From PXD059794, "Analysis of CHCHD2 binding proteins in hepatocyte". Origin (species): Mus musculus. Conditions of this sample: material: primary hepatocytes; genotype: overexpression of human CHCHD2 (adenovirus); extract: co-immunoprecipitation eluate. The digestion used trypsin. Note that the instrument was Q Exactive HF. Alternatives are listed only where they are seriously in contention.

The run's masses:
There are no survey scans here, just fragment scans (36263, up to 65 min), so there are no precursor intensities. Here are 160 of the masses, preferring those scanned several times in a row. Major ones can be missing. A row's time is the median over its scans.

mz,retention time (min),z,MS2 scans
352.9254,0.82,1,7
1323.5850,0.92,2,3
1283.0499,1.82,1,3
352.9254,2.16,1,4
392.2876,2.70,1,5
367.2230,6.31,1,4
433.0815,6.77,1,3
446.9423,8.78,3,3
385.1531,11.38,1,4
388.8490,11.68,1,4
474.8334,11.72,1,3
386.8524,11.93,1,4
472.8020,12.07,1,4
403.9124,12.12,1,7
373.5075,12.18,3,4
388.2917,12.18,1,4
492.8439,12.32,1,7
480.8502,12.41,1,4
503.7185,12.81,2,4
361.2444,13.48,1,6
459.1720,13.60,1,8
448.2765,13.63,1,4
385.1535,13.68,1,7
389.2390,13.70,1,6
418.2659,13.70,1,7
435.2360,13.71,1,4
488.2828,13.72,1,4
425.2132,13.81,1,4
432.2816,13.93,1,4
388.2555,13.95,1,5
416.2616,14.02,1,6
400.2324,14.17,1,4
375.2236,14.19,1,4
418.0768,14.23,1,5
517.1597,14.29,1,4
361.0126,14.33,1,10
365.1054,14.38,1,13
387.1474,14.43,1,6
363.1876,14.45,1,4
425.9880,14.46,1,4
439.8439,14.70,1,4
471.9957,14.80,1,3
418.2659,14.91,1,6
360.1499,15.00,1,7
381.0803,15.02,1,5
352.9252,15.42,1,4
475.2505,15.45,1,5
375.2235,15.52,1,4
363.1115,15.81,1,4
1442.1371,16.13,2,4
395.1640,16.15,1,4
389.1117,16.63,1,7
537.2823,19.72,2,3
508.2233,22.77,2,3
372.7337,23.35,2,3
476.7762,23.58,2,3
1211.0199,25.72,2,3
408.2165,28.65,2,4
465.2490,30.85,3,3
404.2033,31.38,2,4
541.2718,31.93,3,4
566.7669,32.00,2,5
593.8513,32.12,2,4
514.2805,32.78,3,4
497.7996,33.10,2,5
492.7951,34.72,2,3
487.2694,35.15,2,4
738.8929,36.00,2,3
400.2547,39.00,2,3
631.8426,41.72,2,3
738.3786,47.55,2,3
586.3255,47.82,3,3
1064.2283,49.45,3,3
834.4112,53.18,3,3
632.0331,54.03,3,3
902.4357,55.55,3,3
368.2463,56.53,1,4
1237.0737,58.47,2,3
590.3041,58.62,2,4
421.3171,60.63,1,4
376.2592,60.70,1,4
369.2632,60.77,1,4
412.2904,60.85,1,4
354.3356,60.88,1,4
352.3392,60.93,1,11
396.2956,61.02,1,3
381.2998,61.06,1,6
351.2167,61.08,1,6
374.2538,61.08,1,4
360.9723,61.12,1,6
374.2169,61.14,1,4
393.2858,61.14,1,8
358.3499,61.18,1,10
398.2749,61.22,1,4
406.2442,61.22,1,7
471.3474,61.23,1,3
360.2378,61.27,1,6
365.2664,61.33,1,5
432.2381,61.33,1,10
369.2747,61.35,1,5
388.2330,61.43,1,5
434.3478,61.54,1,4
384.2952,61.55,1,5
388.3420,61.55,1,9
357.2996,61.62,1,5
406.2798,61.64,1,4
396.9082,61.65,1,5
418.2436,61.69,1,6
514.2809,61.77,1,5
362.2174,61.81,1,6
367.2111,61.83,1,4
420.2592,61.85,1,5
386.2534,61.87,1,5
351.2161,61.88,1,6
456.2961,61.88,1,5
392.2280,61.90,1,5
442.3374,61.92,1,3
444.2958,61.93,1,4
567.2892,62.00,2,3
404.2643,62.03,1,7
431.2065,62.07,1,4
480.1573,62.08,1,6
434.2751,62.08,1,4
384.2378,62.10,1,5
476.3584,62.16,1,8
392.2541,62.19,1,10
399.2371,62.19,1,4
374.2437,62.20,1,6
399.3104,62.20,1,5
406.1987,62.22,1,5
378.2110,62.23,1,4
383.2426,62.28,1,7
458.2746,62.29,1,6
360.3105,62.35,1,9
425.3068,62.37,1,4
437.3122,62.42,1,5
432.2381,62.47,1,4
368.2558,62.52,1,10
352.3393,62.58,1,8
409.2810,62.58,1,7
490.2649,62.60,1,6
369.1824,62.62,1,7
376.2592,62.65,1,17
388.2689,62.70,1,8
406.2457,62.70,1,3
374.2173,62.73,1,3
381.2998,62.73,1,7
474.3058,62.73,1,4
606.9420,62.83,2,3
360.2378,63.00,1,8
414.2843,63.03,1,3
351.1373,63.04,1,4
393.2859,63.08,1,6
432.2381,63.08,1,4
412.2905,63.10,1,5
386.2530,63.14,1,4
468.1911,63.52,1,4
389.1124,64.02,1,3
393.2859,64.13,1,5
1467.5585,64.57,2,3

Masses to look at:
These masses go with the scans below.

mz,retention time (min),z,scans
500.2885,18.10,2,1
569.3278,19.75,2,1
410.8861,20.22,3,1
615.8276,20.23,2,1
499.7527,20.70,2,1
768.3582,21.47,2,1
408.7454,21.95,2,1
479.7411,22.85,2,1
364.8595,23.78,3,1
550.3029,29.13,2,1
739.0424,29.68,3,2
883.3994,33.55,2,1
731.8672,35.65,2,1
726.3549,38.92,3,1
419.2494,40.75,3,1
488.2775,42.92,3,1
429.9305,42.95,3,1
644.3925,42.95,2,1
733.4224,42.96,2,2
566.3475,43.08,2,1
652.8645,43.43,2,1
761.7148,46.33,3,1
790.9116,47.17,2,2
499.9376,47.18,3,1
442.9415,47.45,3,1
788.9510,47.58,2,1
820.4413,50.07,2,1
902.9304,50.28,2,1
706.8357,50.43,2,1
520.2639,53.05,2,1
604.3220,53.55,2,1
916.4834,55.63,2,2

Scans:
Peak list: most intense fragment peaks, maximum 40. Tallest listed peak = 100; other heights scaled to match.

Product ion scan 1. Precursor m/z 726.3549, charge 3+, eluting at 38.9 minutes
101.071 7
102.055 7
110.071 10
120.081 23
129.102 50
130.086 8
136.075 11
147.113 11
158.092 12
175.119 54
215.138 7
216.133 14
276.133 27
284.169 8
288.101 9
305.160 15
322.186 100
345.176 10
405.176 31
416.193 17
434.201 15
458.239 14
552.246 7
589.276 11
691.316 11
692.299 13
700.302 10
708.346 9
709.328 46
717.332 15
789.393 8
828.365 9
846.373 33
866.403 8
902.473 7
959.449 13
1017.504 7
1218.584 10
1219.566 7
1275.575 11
Best candidate: SKELTTEIDSNIEQMSSHK
Confidence: 0.99
Peak identities: 147.113 y1; 284.169 y2; 458.239 y4; 589.276 y5; 717.332 y6; 846.373 y7; 959.449 y8; 1275.575 y11; 216.133 b2; 345.176 b3; 789.393 b7; 902.473 b8; 1017.504 b9; 1218.584 b11; 129.102 y1-18; 130.086 y1-17; 700.302 y6-17; 828.365 y7-18; 101.071 Q immonium; 102.055 E immonium; 110.071 H immonium

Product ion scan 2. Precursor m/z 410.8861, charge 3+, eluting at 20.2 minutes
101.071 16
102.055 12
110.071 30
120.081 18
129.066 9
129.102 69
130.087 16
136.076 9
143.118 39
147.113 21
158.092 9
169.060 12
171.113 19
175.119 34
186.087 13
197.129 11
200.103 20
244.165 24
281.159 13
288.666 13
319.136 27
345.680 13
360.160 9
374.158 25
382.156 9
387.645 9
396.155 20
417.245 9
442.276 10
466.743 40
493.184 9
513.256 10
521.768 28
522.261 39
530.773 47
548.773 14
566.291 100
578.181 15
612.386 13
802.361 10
Best candidate: VAQLEEERTR
Confidence: 0.99
Peak identities: 175.119 y1; 281.159 y4^2; 345.680 y5^2; 466.743 y7^2; 530.773 y8^2; 566.291 y9^2; 171.113 b2; 158.092 y1-17; 802.361 y6-17; 521.768 y8-18^2; 522.261 y8-17^2; 143.118 a2; 200.103 int AQ; 101.071 Q immonium; 102.055 E immonium

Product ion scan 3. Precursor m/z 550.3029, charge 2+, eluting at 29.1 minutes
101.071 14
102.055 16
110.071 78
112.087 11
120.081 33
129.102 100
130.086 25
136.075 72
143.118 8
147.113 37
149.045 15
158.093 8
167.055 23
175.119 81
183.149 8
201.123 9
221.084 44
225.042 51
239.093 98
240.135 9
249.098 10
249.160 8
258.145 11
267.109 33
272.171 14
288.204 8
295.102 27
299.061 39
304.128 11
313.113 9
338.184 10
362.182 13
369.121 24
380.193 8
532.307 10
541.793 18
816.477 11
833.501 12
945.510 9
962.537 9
Best candidate: HELIEFRR
Confidence: 0.99
Peak identities: 175.119 y1; 833.501 y6; 962.537 y7; 267.109 b2; 380.193 b3; 158.093 y1-17; 816.477 y6-17; 945.510 y7-17; 249.098 b2-18; 362.182 b3-18; 541.793 precursor-17^2; 102.055 E immonium; 110.071 H immonium; 112.087 R-17 immonium; 120.081 F immonium

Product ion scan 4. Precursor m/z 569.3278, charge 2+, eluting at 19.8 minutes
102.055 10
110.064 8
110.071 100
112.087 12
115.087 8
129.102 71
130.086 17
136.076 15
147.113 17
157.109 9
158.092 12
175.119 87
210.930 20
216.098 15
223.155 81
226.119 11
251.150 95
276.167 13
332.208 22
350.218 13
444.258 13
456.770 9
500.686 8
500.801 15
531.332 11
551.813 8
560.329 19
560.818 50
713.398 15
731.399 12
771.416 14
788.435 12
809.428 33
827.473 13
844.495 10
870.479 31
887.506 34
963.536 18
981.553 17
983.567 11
Best candidate: HLVQESLRR
Confidence: 0.99
Peak identities: 175.119 y1; 531.332 y4; 788.435 y6; 887.506 y7; 444.258 y7^2; 500.801 y8^2; 251.150 b2; 350.218 b3; 963.536 b8; 157.109 y1-18; 158.092 y1-17; 771.416 y6-17; 870.479 y7-17; 983.567 y8-17; 332.208 b3-18; 223.155 a2; 560.818 precursor-17^2; 102.055 E immonium; 110.071 H immonium; 112.087 R-17 immonium

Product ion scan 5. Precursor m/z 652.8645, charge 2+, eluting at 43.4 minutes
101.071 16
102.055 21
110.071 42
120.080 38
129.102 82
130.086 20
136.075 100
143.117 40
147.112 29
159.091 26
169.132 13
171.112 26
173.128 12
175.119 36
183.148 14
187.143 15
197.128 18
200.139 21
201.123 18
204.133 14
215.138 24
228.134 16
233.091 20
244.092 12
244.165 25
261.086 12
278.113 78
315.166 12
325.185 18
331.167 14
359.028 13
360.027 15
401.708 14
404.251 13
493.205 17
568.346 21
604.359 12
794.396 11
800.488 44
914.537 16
Best candidate: YNINPVSLTVGK
Confidence: 0.99
Peak identities: 147.112 y1; 204.133 y2; 404.251 y4; 604.359 y6; 800.488 y8; 914.537 y9; 278.113 b2; 129.102 y1-18; 130.086 y1-17; 261.086 b2-17; 325.185 int INP; 136.075 Y immonium

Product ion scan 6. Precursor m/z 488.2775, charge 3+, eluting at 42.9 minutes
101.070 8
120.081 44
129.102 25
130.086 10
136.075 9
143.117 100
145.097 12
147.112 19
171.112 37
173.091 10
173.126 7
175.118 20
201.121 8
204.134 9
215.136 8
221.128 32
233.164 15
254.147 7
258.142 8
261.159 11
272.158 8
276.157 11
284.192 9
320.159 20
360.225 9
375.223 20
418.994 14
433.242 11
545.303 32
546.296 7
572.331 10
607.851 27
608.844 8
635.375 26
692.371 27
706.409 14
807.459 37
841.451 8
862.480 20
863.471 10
Best candidate: TFAATIPRPFSVR
Confidence: 0.35
Next best: none of these (prob. 0.65)
Peak identities: 175.118 y1; 572.331 y10^2; 607.851 y11^2; 320.159 b3; 841.451 b8-17; 221.128 a2; 120.081 F immonium

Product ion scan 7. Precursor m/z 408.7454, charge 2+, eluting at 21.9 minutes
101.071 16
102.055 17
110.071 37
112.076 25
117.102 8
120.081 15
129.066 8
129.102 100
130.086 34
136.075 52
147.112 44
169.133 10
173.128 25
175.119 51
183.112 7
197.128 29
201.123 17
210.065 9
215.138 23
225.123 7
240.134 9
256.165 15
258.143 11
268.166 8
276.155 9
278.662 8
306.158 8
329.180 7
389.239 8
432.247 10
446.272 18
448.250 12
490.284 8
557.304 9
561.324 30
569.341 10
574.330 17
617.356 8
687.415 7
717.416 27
Best candidate: KELGLEK
Confidence: 0.60
Next best: none of these (prob. 0.40)
Peak identities: 147.112 y1; 276.155 y2; 389.239 y3; 258.143 b2; 129.102 y1-18; 130.086 y1-17; 240.134 b2-18; 102.055 E immonium

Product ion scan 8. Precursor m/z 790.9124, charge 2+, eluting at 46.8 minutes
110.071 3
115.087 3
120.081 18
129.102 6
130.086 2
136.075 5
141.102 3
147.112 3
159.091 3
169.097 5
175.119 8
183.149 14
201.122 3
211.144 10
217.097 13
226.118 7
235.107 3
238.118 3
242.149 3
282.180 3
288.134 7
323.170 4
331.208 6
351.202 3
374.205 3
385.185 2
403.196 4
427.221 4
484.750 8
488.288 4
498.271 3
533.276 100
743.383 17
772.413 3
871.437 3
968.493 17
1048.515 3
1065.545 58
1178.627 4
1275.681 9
Best candidate: FSAPLPPQPWEGVR
Confidence: 0.99
Peak identities: 175.119 y1; 331.208 y3; 743.383 y6; 871.437 y7; 968.493 y8; 484.750 y8^2; 1065.545 y9; 533.276 y9^2; 1178.627 y10; 1275.681 y11; 235.107 b2; 403.196 b4; 427.221 y7-18^2; 1048.515 y9-17; 217.097 b2-18; 288.134 b3-18; 385.185 b4-18; 498.271 b5-18; 141.102 int AP-28; 169.097 int AP; 183.149 int PL-28; 211.144 int PL; 226.118 int PQ; 282.180 int APL; 323.170 int PPQ; 120.081 F immonium; 159.091 W immonium

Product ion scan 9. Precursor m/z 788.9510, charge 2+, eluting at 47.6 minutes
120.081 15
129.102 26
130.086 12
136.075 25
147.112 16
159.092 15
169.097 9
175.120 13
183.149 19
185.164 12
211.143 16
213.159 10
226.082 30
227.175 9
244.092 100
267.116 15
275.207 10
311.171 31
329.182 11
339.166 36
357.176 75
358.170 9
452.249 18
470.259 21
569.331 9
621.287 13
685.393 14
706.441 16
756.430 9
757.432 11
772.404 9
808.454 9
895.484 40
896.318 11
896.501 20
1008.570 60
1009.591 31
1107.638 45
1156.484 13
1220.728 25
Best candidate: ENILVLSYEQLKK
Confidence: 0.99
Peak identities: 147.112 y1; 275.207 y2; 808.454 y6; 895.484 y7; 1008.570 y8; 1107.638 y9; 1220.728 y10; 244.092 b2; 357.176 b3; 470.259 b4; 569.331 b5; 129.102 y1-18; 130.086 y1-17; 226.082 b2-18; 339.166 b3-18; 452.249 b4-18; 329.182 a3; 185.164 int LV-28; 213.159 int LV; 227.175 int IL; 136.075 Y immonium

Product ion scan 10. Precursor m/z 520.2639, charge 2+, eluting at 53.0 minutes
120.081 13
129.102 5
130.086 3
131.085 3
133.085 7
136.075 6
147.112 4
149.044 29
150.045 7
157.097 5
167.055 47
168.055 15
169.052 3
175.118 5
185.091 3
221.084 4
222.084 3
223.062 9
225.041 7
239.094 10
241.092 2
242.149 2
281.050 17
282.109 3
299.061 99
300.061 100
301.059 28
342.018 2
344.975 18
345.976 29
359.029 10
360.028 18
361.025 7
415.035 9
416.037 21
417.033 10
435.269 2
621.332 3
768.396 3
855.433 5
Best candidate: SPSFADLFR
Confidence: 0.90
Peak identities: 175.118 y1; 435.269 y3; 621.332 y5; 768.396 y6; 855.433 y7; 185.091 b2; 157.097 a2; 120.081 F immonium

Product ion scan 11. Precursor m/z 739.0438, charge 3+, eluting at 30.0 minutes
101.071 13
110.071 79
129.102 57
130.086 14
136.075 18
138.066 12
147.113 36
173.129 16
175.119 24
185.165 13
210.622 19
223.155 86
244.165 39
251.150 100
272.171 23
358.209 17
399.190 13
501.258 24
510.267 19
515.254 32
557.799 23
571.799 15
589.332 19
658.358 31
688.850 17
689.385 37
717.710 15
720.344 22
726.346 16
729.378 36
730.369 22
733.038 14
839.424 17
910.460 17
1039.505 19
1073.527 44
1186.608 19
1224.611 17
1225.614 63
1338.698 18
Best candidate: KRHEM(ox)PPHIYAITDTAYR
Confidence: 0.90
Peak identities: 175.119 y1; 510.267 y4; 726.346 y6; 839.424 y7; 910.460 y8; 1073.527 y9; 1186.608 y10; 515.254 b8^2; 571.799 b9^2; 688.850 b11^2; 717.710 precursor-64^3; 733.038 precursor-18^3; 110.071 H immonium; 136.075 Y immonium

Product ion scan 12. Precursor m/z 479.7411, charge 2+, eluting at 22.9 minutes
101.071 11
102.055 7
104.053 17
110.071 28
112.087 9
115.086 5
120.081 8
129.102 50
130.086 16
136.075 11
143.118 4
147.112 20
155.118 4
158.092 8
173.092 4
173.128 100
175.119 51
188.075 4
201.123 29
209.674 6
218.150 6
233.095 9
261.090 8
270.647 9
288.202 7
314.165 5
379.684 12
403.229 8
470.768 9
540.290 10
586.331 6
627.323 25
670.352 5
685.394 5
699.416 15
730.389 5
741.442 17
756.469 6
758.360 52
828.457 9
Best candidate: TVMSHLDR
Confidence: 0.99
Peak identities: 175.119 y1; 403.229 y3; 540.290 y4; 270.647 y4^2; 627.323 y5; 314.165 y5^2; 758.360 y6; 379.684 y6^2; 201.123 b2; 158.092 y1-17; 173.128 a2; 104.053 M immonium; 110.071 H immonium; 112.087 R-17 immonium

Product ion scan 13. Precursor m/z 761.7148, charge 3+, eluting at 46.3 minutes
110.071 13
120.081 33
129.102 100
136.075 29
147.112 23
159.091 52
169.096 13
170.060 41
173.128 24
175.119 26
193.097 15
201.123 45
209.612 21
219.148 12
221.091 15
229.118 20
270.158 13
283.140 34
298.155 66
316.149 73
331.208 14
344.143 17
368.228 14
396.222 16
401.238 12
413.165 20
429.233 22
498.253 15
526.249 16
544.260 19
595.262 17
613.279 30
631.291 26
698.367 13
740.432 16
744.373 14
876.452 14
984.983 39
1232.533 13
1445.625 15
Best candidate: WKPANLKDVTDEDLNSYFK
Confidence: 0.60
Next best: none of these (prob. 0.40)
Peak identities: 147.112 y1; 1445.625 y12; 984.983 y17^2; 129.102 y1-18; 298.155 b2-17; 283.140 int PAN; 316.149 int DVT; 396.222 int PANL; 120.081 F immonium; 136.075 Y immonium; 159.091 W immonium

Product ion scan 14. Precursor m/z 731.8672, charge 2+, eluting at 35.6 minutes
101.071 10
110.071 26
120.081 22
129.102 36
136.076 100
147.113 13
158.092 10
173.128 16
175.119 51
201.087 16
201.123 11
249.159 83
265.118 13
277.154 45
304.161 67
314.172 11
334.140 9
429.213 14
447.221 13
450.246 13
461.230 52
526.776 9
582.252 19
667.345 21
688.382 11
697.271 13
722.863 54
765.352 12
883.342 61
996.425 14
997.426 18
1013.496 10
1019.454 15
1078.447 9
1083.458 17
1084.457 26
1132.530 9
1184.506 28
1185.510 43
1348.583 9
Best candidate: EALIDRGEEFAGR
Confidence: 0.99
Peak identities: 175.119 y1; 450.246 y4; 765.352 y7; 461.230 y8^2; 667.345 y12^2; 201.087 b2; 314.172 b3; 1013.496 b9; 158.092 y1-17; 1019.454 y9-17; 1132.530 y10-17; 722.863 precursor-18^2; 120.081 F immonium
Likely co-fragmented peptide: IYTSIGEDYDER/2 at m/z 730.83, with 277.154 b2; 304.161 y2; 582.252 y4; 883.342 y7; 996.425 y8; 1083.458 y9; 1184.506 y10

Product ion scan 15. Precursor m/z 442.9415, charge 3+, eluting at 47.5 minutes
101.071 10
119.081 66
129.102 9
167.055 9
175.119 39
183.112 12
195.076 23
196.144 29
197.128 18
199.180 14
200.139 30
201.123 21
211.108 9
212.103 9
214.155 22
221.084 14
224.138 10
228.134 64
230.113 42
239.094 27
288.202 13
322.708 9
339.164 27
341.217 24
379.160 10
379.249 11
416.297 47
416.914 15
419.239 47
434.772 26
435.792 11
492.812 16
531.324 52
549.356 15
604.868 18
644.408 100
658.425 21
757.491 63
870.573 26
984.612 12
Best candidate: TQLNLLLDKLR
Confidence: 0.99
Peak identities: 175.119 y1; 288.202 y2; 416.297 y3; 531.324 y4; 644.408 y5; 322.708 y5^2; 757.491 y6; 379.249 y6^2; 870.573 y7; 435.792 y7^2; 984.612 y8; 492.812 y8^2; 549.356 y9^2; 230.113 b2; 200.139 y3-17^2; 604.868 y10-17^2; 212.103 b2-18; 228.134 int LN; 341.217 int LNL; 101.071 Q immonium

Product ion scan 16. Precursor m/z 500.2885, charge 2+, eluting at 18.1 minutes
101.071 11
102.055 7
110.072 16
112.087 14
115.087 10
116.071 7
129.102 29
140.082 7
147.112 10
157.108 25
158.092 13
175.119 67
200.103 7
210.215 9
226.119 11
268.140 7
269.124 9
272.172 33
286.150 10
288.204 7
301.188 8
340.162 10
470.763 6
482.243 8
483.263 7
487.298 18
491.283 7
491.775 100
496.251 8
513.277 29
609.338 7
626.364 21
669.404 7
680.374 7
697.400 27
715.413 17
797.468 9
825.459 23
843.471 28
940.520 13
Best candidate: RQVEIAQR
Confidence: 0.99
Peak identities: 175.119 y1; 487.298 y4; 715.413 y6; 843.471 y7; 513.277 b4; 626.364 b5; 697.400 b6; 825.459 b7; 157.108 y1-18; 158.092 y1-17; 286.150 y2-17; 268.140 b2-17; 496.251 b4-17; 609.338 b5-17; 680.374 b6-17; 669.404 a6; 797.468 a7; 491.283 precursor-18^2; 491.775 precursor-17^2; 200.103 int AQ; 101.071 Q immonium; 102.055 E immonium; 112.087 R-17 immonium

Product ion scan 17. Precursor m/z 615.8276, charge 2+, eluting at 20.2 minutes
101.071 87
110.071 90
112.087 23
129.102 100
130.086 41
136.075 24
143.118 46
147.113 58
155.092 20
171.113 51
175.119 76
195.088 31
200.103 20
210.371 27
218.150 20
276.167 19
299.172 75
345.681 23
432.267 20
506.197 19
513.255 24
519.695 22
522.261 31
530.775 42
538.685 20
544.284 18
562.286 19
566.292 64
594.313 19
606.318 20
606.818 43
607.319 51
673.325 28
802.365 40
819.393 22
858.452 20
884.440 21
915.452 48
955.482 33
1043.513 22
The same neutral mass as scan 2, at another charge and at about the same time. Recurring here: that scan's b2, y1, y5^2, y8^2 and y9^2.
Best candidate: VAQLEEERTR
Confidence: 0.99
Peak identities: 175.119 y1; 276.167 y2; 432.267 y3; 345.681 y5^2; 819.393 y6; 530.775 y8^2; 566.292 y9^2; 171.113 b2; 299.172 b3; 955.482 b8; 544.284 y4-17; 673.325 y5-17; 802.365 y6-17; 915.452 y7-17; 1043.513 y8-17; 522.261 y8-17^2; 143.118 a2; 606.818 precursor-18^2; 607.319 precursor-17^2; 200.103 int AQ; 101.071 Q immonium; 112.087 R-17 immonium

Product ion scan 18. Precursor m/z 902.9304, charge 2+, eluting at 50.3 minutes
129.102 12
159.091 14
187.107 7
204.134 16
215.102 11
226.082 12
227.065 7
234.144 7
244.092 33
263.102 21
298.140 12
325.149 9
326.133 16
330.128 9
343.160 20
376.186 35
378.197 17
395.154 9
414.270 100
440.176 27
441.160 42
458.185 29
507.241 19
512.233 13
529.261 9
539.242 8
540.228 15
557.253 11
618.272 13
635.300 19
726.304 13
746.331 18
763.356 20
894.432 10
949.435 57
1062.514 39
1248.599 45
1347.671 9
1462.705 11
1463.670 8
Best candidate: QDVDVWLWQQEGSSK
Confidence: 0.99
Peak identities: 234.144 y2; 378.197 y4; 507.241 y5; 635.300 y6; 763.356 y7; 949.435 y8; 1062.514 y9; 1248.599 y10; 1347.671 y11; 1462.705 y12; 244.092 b2; 343.160 b3; 458.185 b4; 557.253 b5; 129.102 y1-18; 618.272 y6-17; 746.331 y7-17; 226.082 b2-18; 227.065 b2-17; 325.149 b3-18; 326.133 b3-17; 440.176 b4-18; 441.160 b4-17; 539.242 b5-18; 540.228 b5-17; 726.304 b6-17; 529.261 a5; 187.107 int DV-28; 215.102 int DV; 330.128 int DVD; 159.091 W immonium

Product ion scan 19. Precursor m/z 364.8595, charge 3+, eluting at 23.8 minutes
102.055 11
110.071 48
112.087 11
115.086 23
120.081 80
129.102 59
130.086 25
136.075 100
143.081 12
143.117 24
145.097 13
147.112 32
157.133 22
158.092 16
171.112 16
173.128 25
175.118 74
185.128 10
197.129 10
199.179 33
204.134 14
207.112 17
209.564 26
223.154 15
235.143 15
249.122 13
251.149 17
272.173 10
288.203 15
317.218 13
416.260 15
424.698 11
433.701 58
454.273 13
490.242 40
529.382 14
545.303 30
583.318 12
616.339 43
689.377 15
Best candidate: YVYGQHGIR
Confidence: 0.40
Next best: SRTAMELQR picked at isotope +1 (prob. 0.10); none of these (prob. 0.50)
Another sequence also explains some of the peaks.
Peak identities (top candidate): 175.118 y1; 288.203 y2; 158.092 y1-17; 235.143 a2; 110.071 H immonium; 112.087 R-17 immonium; 136.075 Y immonium

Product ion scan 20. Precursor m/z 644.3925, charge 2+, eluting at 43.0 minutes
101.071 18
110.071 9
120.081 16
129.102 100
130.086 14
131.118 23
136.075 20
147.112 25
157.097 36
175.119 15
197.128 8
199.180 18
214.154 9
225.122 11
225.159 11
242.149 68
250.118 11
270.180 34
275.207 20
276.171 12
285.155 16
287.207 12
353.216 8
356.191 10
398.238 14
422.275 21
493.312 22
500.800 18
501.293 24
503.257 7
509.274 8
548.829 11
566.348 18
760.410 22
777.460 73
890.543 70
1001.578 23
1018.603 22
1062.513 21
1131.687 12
Best candidate: GVLQLGNIAFKK
Confidence: 0.99
Peak identities: 147.112 y1; 275.207 y2; 422.275 y3; 493.312 y4; 777.460 y7; 890.543 y8; 1018.603 y9; 1131.687 y10; 566.348 y10^2; 157.097 b2; 270.180 b3; 398.238 b4; 130.086 y1-17; 1001.578 y9-17; 501.293 y9-17^2; 129.102 a2; 214.154 int LQ-28; 242.149 int LQ; 276.171 int FK; 285.155 int LGN; 356.191 int GNIA; 101.071 Q immonium; 120.081 F immonium

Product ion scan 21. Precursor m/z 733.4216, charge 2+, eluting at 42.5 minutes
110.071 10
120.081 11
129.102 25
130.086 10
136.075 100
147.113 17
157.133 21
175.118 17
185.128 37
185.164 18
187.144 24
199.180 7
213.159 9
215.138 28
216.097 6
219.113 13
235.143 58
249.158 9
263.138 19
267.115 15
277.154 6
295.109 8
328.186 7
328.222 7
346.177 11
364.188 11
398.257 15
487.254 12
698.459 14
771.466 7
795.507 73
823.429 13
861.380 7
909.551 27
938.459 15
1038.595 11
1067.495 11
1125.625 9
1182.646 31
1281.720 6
Best candidate: ALVGSENPPLTVIR
Confidence: 0.99
Peak identities: 175.118 y1; 698.459 y6; 795.507 y7; 398.257 y7^2; 909.551 y8; 1038.595 y9; 1125.625 y10; 1182.646 y11; 1281.720 y12; 185.128 b2; 157.133 a2

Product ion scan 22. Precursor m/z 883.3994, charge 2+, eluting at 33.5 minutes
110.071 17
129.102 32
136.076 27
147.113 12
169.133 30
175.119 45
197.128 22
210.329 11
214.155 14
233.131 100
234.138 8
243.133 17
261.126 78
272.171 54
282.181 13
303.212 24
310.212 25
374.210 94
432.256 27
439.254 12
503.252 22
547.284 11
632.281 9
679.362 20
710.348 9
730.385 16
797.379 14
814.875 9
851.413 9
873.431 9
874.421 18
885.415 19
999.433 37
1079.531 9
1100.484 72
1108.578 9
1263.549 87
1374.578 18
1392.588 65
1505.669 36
Best candidate: M(ox)LLEYTDSSYDEKR
Confidence: 0.99
Peak identities: 175.119 y1; 303.212 y2; 432.256 y3; 547.284 y4; 710.348 y5; 797.379 y6; 999.433 y8; 1100.484 y9; 1263.549 y10; 632.281 y10^2; 1392.588 y11; 1505.669 y12; 261.126 b2; 374.210 b3; 503.252 b4; 1374.578 y11-18; 197.128 b2-64; 310.212 b3-64; 439.254 b4-64; 233.131 a2; 243.133 int LE; 136.076 Y immonium

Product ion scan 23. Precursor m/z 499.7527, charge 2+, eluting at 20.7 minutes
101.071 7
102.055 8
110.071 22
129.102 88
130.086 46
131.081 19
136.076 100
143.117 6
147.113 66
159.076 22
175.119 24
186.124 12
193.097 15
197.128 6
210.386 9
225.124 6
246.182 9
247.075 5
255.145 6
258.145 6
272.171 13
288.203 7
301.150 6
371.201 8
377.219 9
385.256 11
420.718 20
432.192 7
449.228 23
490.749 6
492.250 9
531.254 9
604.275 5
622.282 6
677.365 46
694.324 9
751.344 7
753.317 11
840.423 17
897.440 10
Best candidate: TGYGKDMVK
Confidence: 0.99
Peak identities: 147.113 y1; 246.182 y2; 377.219 y3; 492.250 y4; 677.365 y6; 840.423 y7; 420.718 y7^2; 897.440 y8; 449.228 y8^2; 159.076 b2; 622.282 b6; 753.317 b7; 129.102 y1-18; 130.086 y1-17; 604.275 b6-18; 131.081 a2; 490.749 precursor-18^2; 186.124 int GK; 247.075 int DM; 301.150 int GKD; 432.192 int GKDM; 136.076 Y immonium

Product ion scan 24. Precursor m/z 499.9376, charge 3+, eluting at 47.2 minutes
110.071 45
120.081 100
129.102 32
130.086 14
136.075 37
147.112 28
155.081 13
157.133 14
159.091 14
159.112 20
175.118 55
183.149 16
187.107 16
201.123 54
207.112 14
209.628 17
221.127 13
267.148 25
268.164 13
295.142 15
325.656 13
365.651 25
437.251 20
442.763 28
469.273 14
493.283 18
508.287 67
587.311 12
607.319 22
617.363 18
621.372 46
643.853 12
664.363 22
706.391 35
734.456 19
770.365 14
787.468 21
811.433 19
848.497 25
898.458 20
Best candidate: NPLGMHNLLAYVR
Confidence: 0.99
Peak identities: 175.118 y1; 437.251 y3; 508.287 y4; 621.372 y5; 734.456 y6; 848.497 y7; 493.283 y8^2; 587.311 y10^2; 643.853 y11^2; 325.656 b6^2; 268.164 int PLG; 110.071 H immonium; 136.075 Y immonium

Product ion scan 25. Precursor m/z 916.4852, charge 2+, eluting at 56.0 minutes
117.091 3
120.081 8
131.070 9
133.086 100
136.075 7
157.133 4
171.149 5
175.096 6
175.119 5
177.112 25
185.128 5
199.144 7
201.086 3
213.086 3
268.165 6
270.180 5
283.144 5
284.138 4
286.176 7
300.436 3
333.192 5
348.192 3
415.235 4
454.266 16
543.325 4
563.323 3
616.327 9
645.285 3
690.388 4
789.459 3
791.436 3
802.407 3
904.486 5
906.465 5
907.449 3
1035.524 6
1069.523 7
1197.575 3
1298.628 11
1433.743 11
Best candidate: VVAEPTSLMDVFPTVAR
Confidence: 0.99
Peak identities: 175.119 y1; 543.325 y5; 690.388 y6; 789.459 y7; 904.486 y8; 1035.524 y9; 1433.743 y13; 199.144 b2; 270.180 b3; 171.149 a2; 120.081 F immonium

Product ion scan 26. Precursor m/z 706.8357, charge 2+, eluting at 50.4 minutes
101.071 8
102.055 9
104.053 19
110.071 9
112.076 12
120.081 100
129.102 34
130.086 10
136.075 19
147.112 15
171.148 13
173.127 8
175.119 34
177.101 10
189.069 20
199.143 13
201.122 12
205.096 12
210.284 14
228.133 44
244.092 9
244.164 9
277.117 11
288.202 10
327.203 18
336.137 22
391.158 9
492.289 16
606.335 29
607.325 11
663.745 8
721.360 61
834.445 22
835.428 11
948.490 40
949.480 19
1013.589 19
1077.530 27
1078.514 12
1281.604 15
Best candidate: MGFENIDNGFLR
Confidence: 0.99
Peak identities: 175.119 y1; 288.202 y2; 492.289 y4; 606.335 y5; 721.360 y6; 834.445 y7; 948.490 y8; 1077.530 y9; 189.069 b2; 336.137 b3; 177.101 int GF-28; 205.096 int GF; 228.133 int NI; 244.092 int EN; 277.117 int FE; 391.158 int FEN; 102.055 E immonium; 104.053 M immonium; 120.081 F immonium

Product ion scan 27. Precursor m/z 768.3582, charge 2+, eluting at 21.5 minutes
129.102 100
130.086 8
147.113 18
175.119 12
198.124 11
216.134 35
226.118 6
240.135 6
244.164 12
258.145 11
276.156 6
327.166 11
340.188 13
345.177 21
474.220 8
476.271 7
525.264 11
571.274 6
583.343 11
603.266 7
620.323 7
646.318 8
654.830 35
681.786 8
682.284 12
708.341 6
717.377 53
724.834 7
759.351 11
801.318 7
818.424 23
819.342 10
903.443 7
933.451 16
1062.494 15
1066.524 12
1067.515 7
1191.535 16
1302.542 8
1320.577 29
Best candidate: SKEEEDTPGSSLEK
Confidence: 0.99
Peak identities: 147.113 y1; 276.156 y2; 476.271 y4; 620.323 y6; 717.377 y7; 818.424 y8; 933.451 y9; 1062.494 y10; 1191.535 y11; 1320.577 y12; 724.834 y13^2; 216.134 b2; 345.177 b3; 474.220 b4; 603.266 b5; 819.342 b7; 129.102 y1-18; 130.086 y1-17; 258.145 y2-18; 198.124 b2-18; 327.166 b3-18; 801.318 b7-18; 759.351 precursor-18^2; 571.274 int PGSSLE

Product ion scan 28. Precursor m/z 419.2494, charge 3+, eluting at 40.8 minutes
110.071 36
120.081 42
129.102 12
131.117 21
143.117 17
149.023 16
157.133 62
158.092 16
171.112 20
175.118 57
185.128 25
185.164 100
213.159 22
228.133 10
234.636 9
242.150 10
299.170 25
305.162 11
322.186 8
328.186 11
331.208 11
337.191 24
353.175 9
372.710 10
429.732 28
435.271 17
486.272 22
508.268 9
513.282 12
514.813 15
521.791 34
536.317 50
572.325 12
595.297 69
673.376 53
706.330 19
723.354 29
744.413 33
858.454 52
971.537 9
Best candidate: none found

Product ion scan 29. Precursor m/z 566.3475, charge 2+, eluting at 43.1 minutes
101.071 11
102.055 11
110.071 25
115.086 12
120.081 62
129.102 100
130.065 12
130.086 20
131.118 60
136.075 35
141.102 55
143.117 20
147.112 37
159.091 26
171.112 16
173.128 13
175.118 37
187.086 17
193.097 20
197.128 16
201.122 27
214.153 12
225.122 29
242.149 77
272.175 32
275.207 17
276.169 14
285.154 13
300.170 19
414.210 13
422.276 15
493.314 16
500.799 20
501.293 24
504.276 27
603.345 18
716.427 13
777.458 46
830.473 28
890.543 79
Relative to scan 20, this peptide measures about 156.09 Da lighter. Shared peaks include scan 20's y1, y2, y3, y4, y7 and y8. Moved by the same mass: scan 20's b4 to 242.149 (b2 here).
Best candidate: LQLGNIAFKK
Confidence: 0.99
Peak identities: 147.112 y1; 275.207 y2; 422.276 y3; 493.314 y4; 777.458 y7; 890.543 y8; 242.149 b2; 129.102 y1-18; 130.086 y1-17; 501.293 y9-17^2; 225.122 b2-17; 214.153 a2; 285.154 int LGN; 101.071 Q immonium; 120.081 F immonium

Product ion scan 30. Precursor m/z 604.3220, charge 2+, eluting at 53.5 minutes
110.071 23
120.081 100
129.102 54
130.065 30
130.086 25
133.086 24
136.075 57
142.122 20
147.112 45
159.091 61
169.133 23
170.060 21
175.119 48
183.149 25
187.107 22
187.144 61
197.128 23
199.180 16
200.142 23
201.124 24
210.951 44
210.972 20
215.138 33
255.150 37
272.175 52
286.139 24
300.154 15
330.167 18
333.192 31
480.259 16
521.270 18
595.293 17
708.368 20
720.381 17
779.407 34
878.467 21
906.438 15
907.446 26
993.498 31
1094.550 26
Best candidate: ITDVALDFWK
Confidence: 0.99
Peak identities: 147.112 y1; 333.192 y2; 480.259 y3; 595.293 y4; 708.368 y5; 779.407 y6; 878.467 y7; 993.498 y8; 1094.550 y9; 215.138 b2; 330.167 b3; 129.102 y1-18; 130.086 y1-17; 197.128 b2-18; 187.144 a2; 286.139 int DVA; 300.154 int ALD; 120.081 F immonium; 159.091 W immonium

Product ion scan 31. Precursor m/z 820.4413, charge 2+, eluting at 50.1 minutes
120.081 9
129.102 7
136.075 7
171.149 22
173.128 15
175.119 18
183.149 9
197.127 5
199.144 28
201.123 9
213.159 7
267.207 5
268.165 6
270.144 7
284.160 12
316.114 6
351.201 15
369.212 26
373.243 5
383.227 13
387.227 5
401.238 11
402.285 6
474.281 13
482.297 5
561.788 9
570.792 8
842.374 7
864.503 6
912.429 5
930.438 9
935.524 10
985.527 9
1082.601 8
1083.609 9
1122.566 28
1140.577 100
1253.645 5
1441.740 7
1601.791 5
Best candidate: SLNDKFASFIDKVR
Confidence: 0.90
Peak identities: 175.119 y1; 402.285 y3; 864.503 y7; 935.524 y8; 1082.601 y9; 201.123 b2; 173.128 a2; 120.081 F immonium; 1083.609 y9 13C

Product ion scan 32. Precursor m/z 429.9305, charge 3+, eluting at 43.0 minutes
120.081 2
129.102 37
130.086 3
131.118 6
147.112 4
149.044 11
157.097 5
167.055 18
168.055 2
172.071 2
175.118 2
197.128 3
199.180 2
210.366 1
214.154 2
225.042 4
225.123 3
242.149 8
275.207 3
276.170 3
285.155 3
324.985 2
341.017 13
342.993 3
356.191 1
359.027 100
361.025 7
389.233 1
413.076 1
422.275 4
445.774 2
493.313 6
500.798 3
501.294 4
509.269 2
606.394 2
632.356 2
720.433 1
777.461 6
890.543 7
The same neutral mass as scan 20, at another charge and at about the same time. The peaks in common include scan 20's b2, y1, y2, y3, y4, y7 and y8.
Best candidate: GVLQLGNIAFKK
Confidence: 0.99
Peak identities: 147.112 y1; 275.207 y2; 422.275 y3; 493.313 y4; 606.394 y5; 720.433 y6; 777.461 y7; 389.233 y7^2; 890.543 y8; 445.774 y8^2; 157.097 b2; 130.086 y1-17; 501.294 y9-17^2; 129.102 a2; 285.155 int LGN; 356.191 int GNIA; 120.081 F immonium

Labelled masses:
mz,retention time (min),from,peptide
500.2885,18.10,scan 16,RQVEIAQR
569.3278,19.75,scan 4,HLVQESLRR
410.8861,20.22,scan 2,VAQLEEERTR
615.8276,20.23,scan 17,VAQLEEERTR
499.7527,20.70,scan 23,TGYGKDMVK
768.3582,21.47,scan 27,SKEEEDTPGSSLEK
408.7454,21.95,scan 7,KELGLEK (uncertain)
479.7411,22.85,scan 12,TVMSHLDR
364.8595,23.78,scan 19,YVYGQHGIR (only a guess)
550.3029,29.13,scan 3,HELIEFRR
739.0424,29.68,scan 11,KRHEM(ox)PPHIYAITDTAYR
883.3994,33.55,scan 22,M(ox)LLEYTDSSYDEKR
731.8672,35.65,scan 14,EALIDRGEEFAGR
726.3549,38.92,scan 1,SKELTTEIDSNIEQMSSHK
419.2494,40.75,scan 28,unassigned
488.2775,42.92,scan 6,TFAATIPRPFSVR (only a guess)
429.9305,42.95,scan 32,GVLQLGNIAFKK
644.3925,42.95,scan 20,GVLQLGNIAFKK
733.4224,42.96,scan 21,ALVGSENPPLTVIR
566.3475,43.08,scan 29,LQLGNIAFKK
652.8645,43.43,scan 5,YNINPVSLTVGK
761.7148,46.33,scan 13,WKPANLKDVTDEDLNSYFK (uncertain)
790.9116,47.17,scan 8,FSAPLPPQPWEGVR
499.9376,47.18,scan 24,NPLGMHNLLAYVR
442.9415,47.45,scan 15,TQLNLLLDKLR
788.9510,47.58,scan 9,ENILVLSYEQLKK
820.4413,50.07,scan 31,SLNDKFASFIDKVR
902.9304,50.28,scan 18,QDVDVWLWQQEGSSK
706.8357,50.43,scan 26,MGFENIDNGFLR
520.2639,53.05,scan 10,SPSFADLFR
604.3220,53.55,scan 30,ITDVALDFWK
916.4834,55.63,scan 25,VVAEPTSLMDVFPTVAR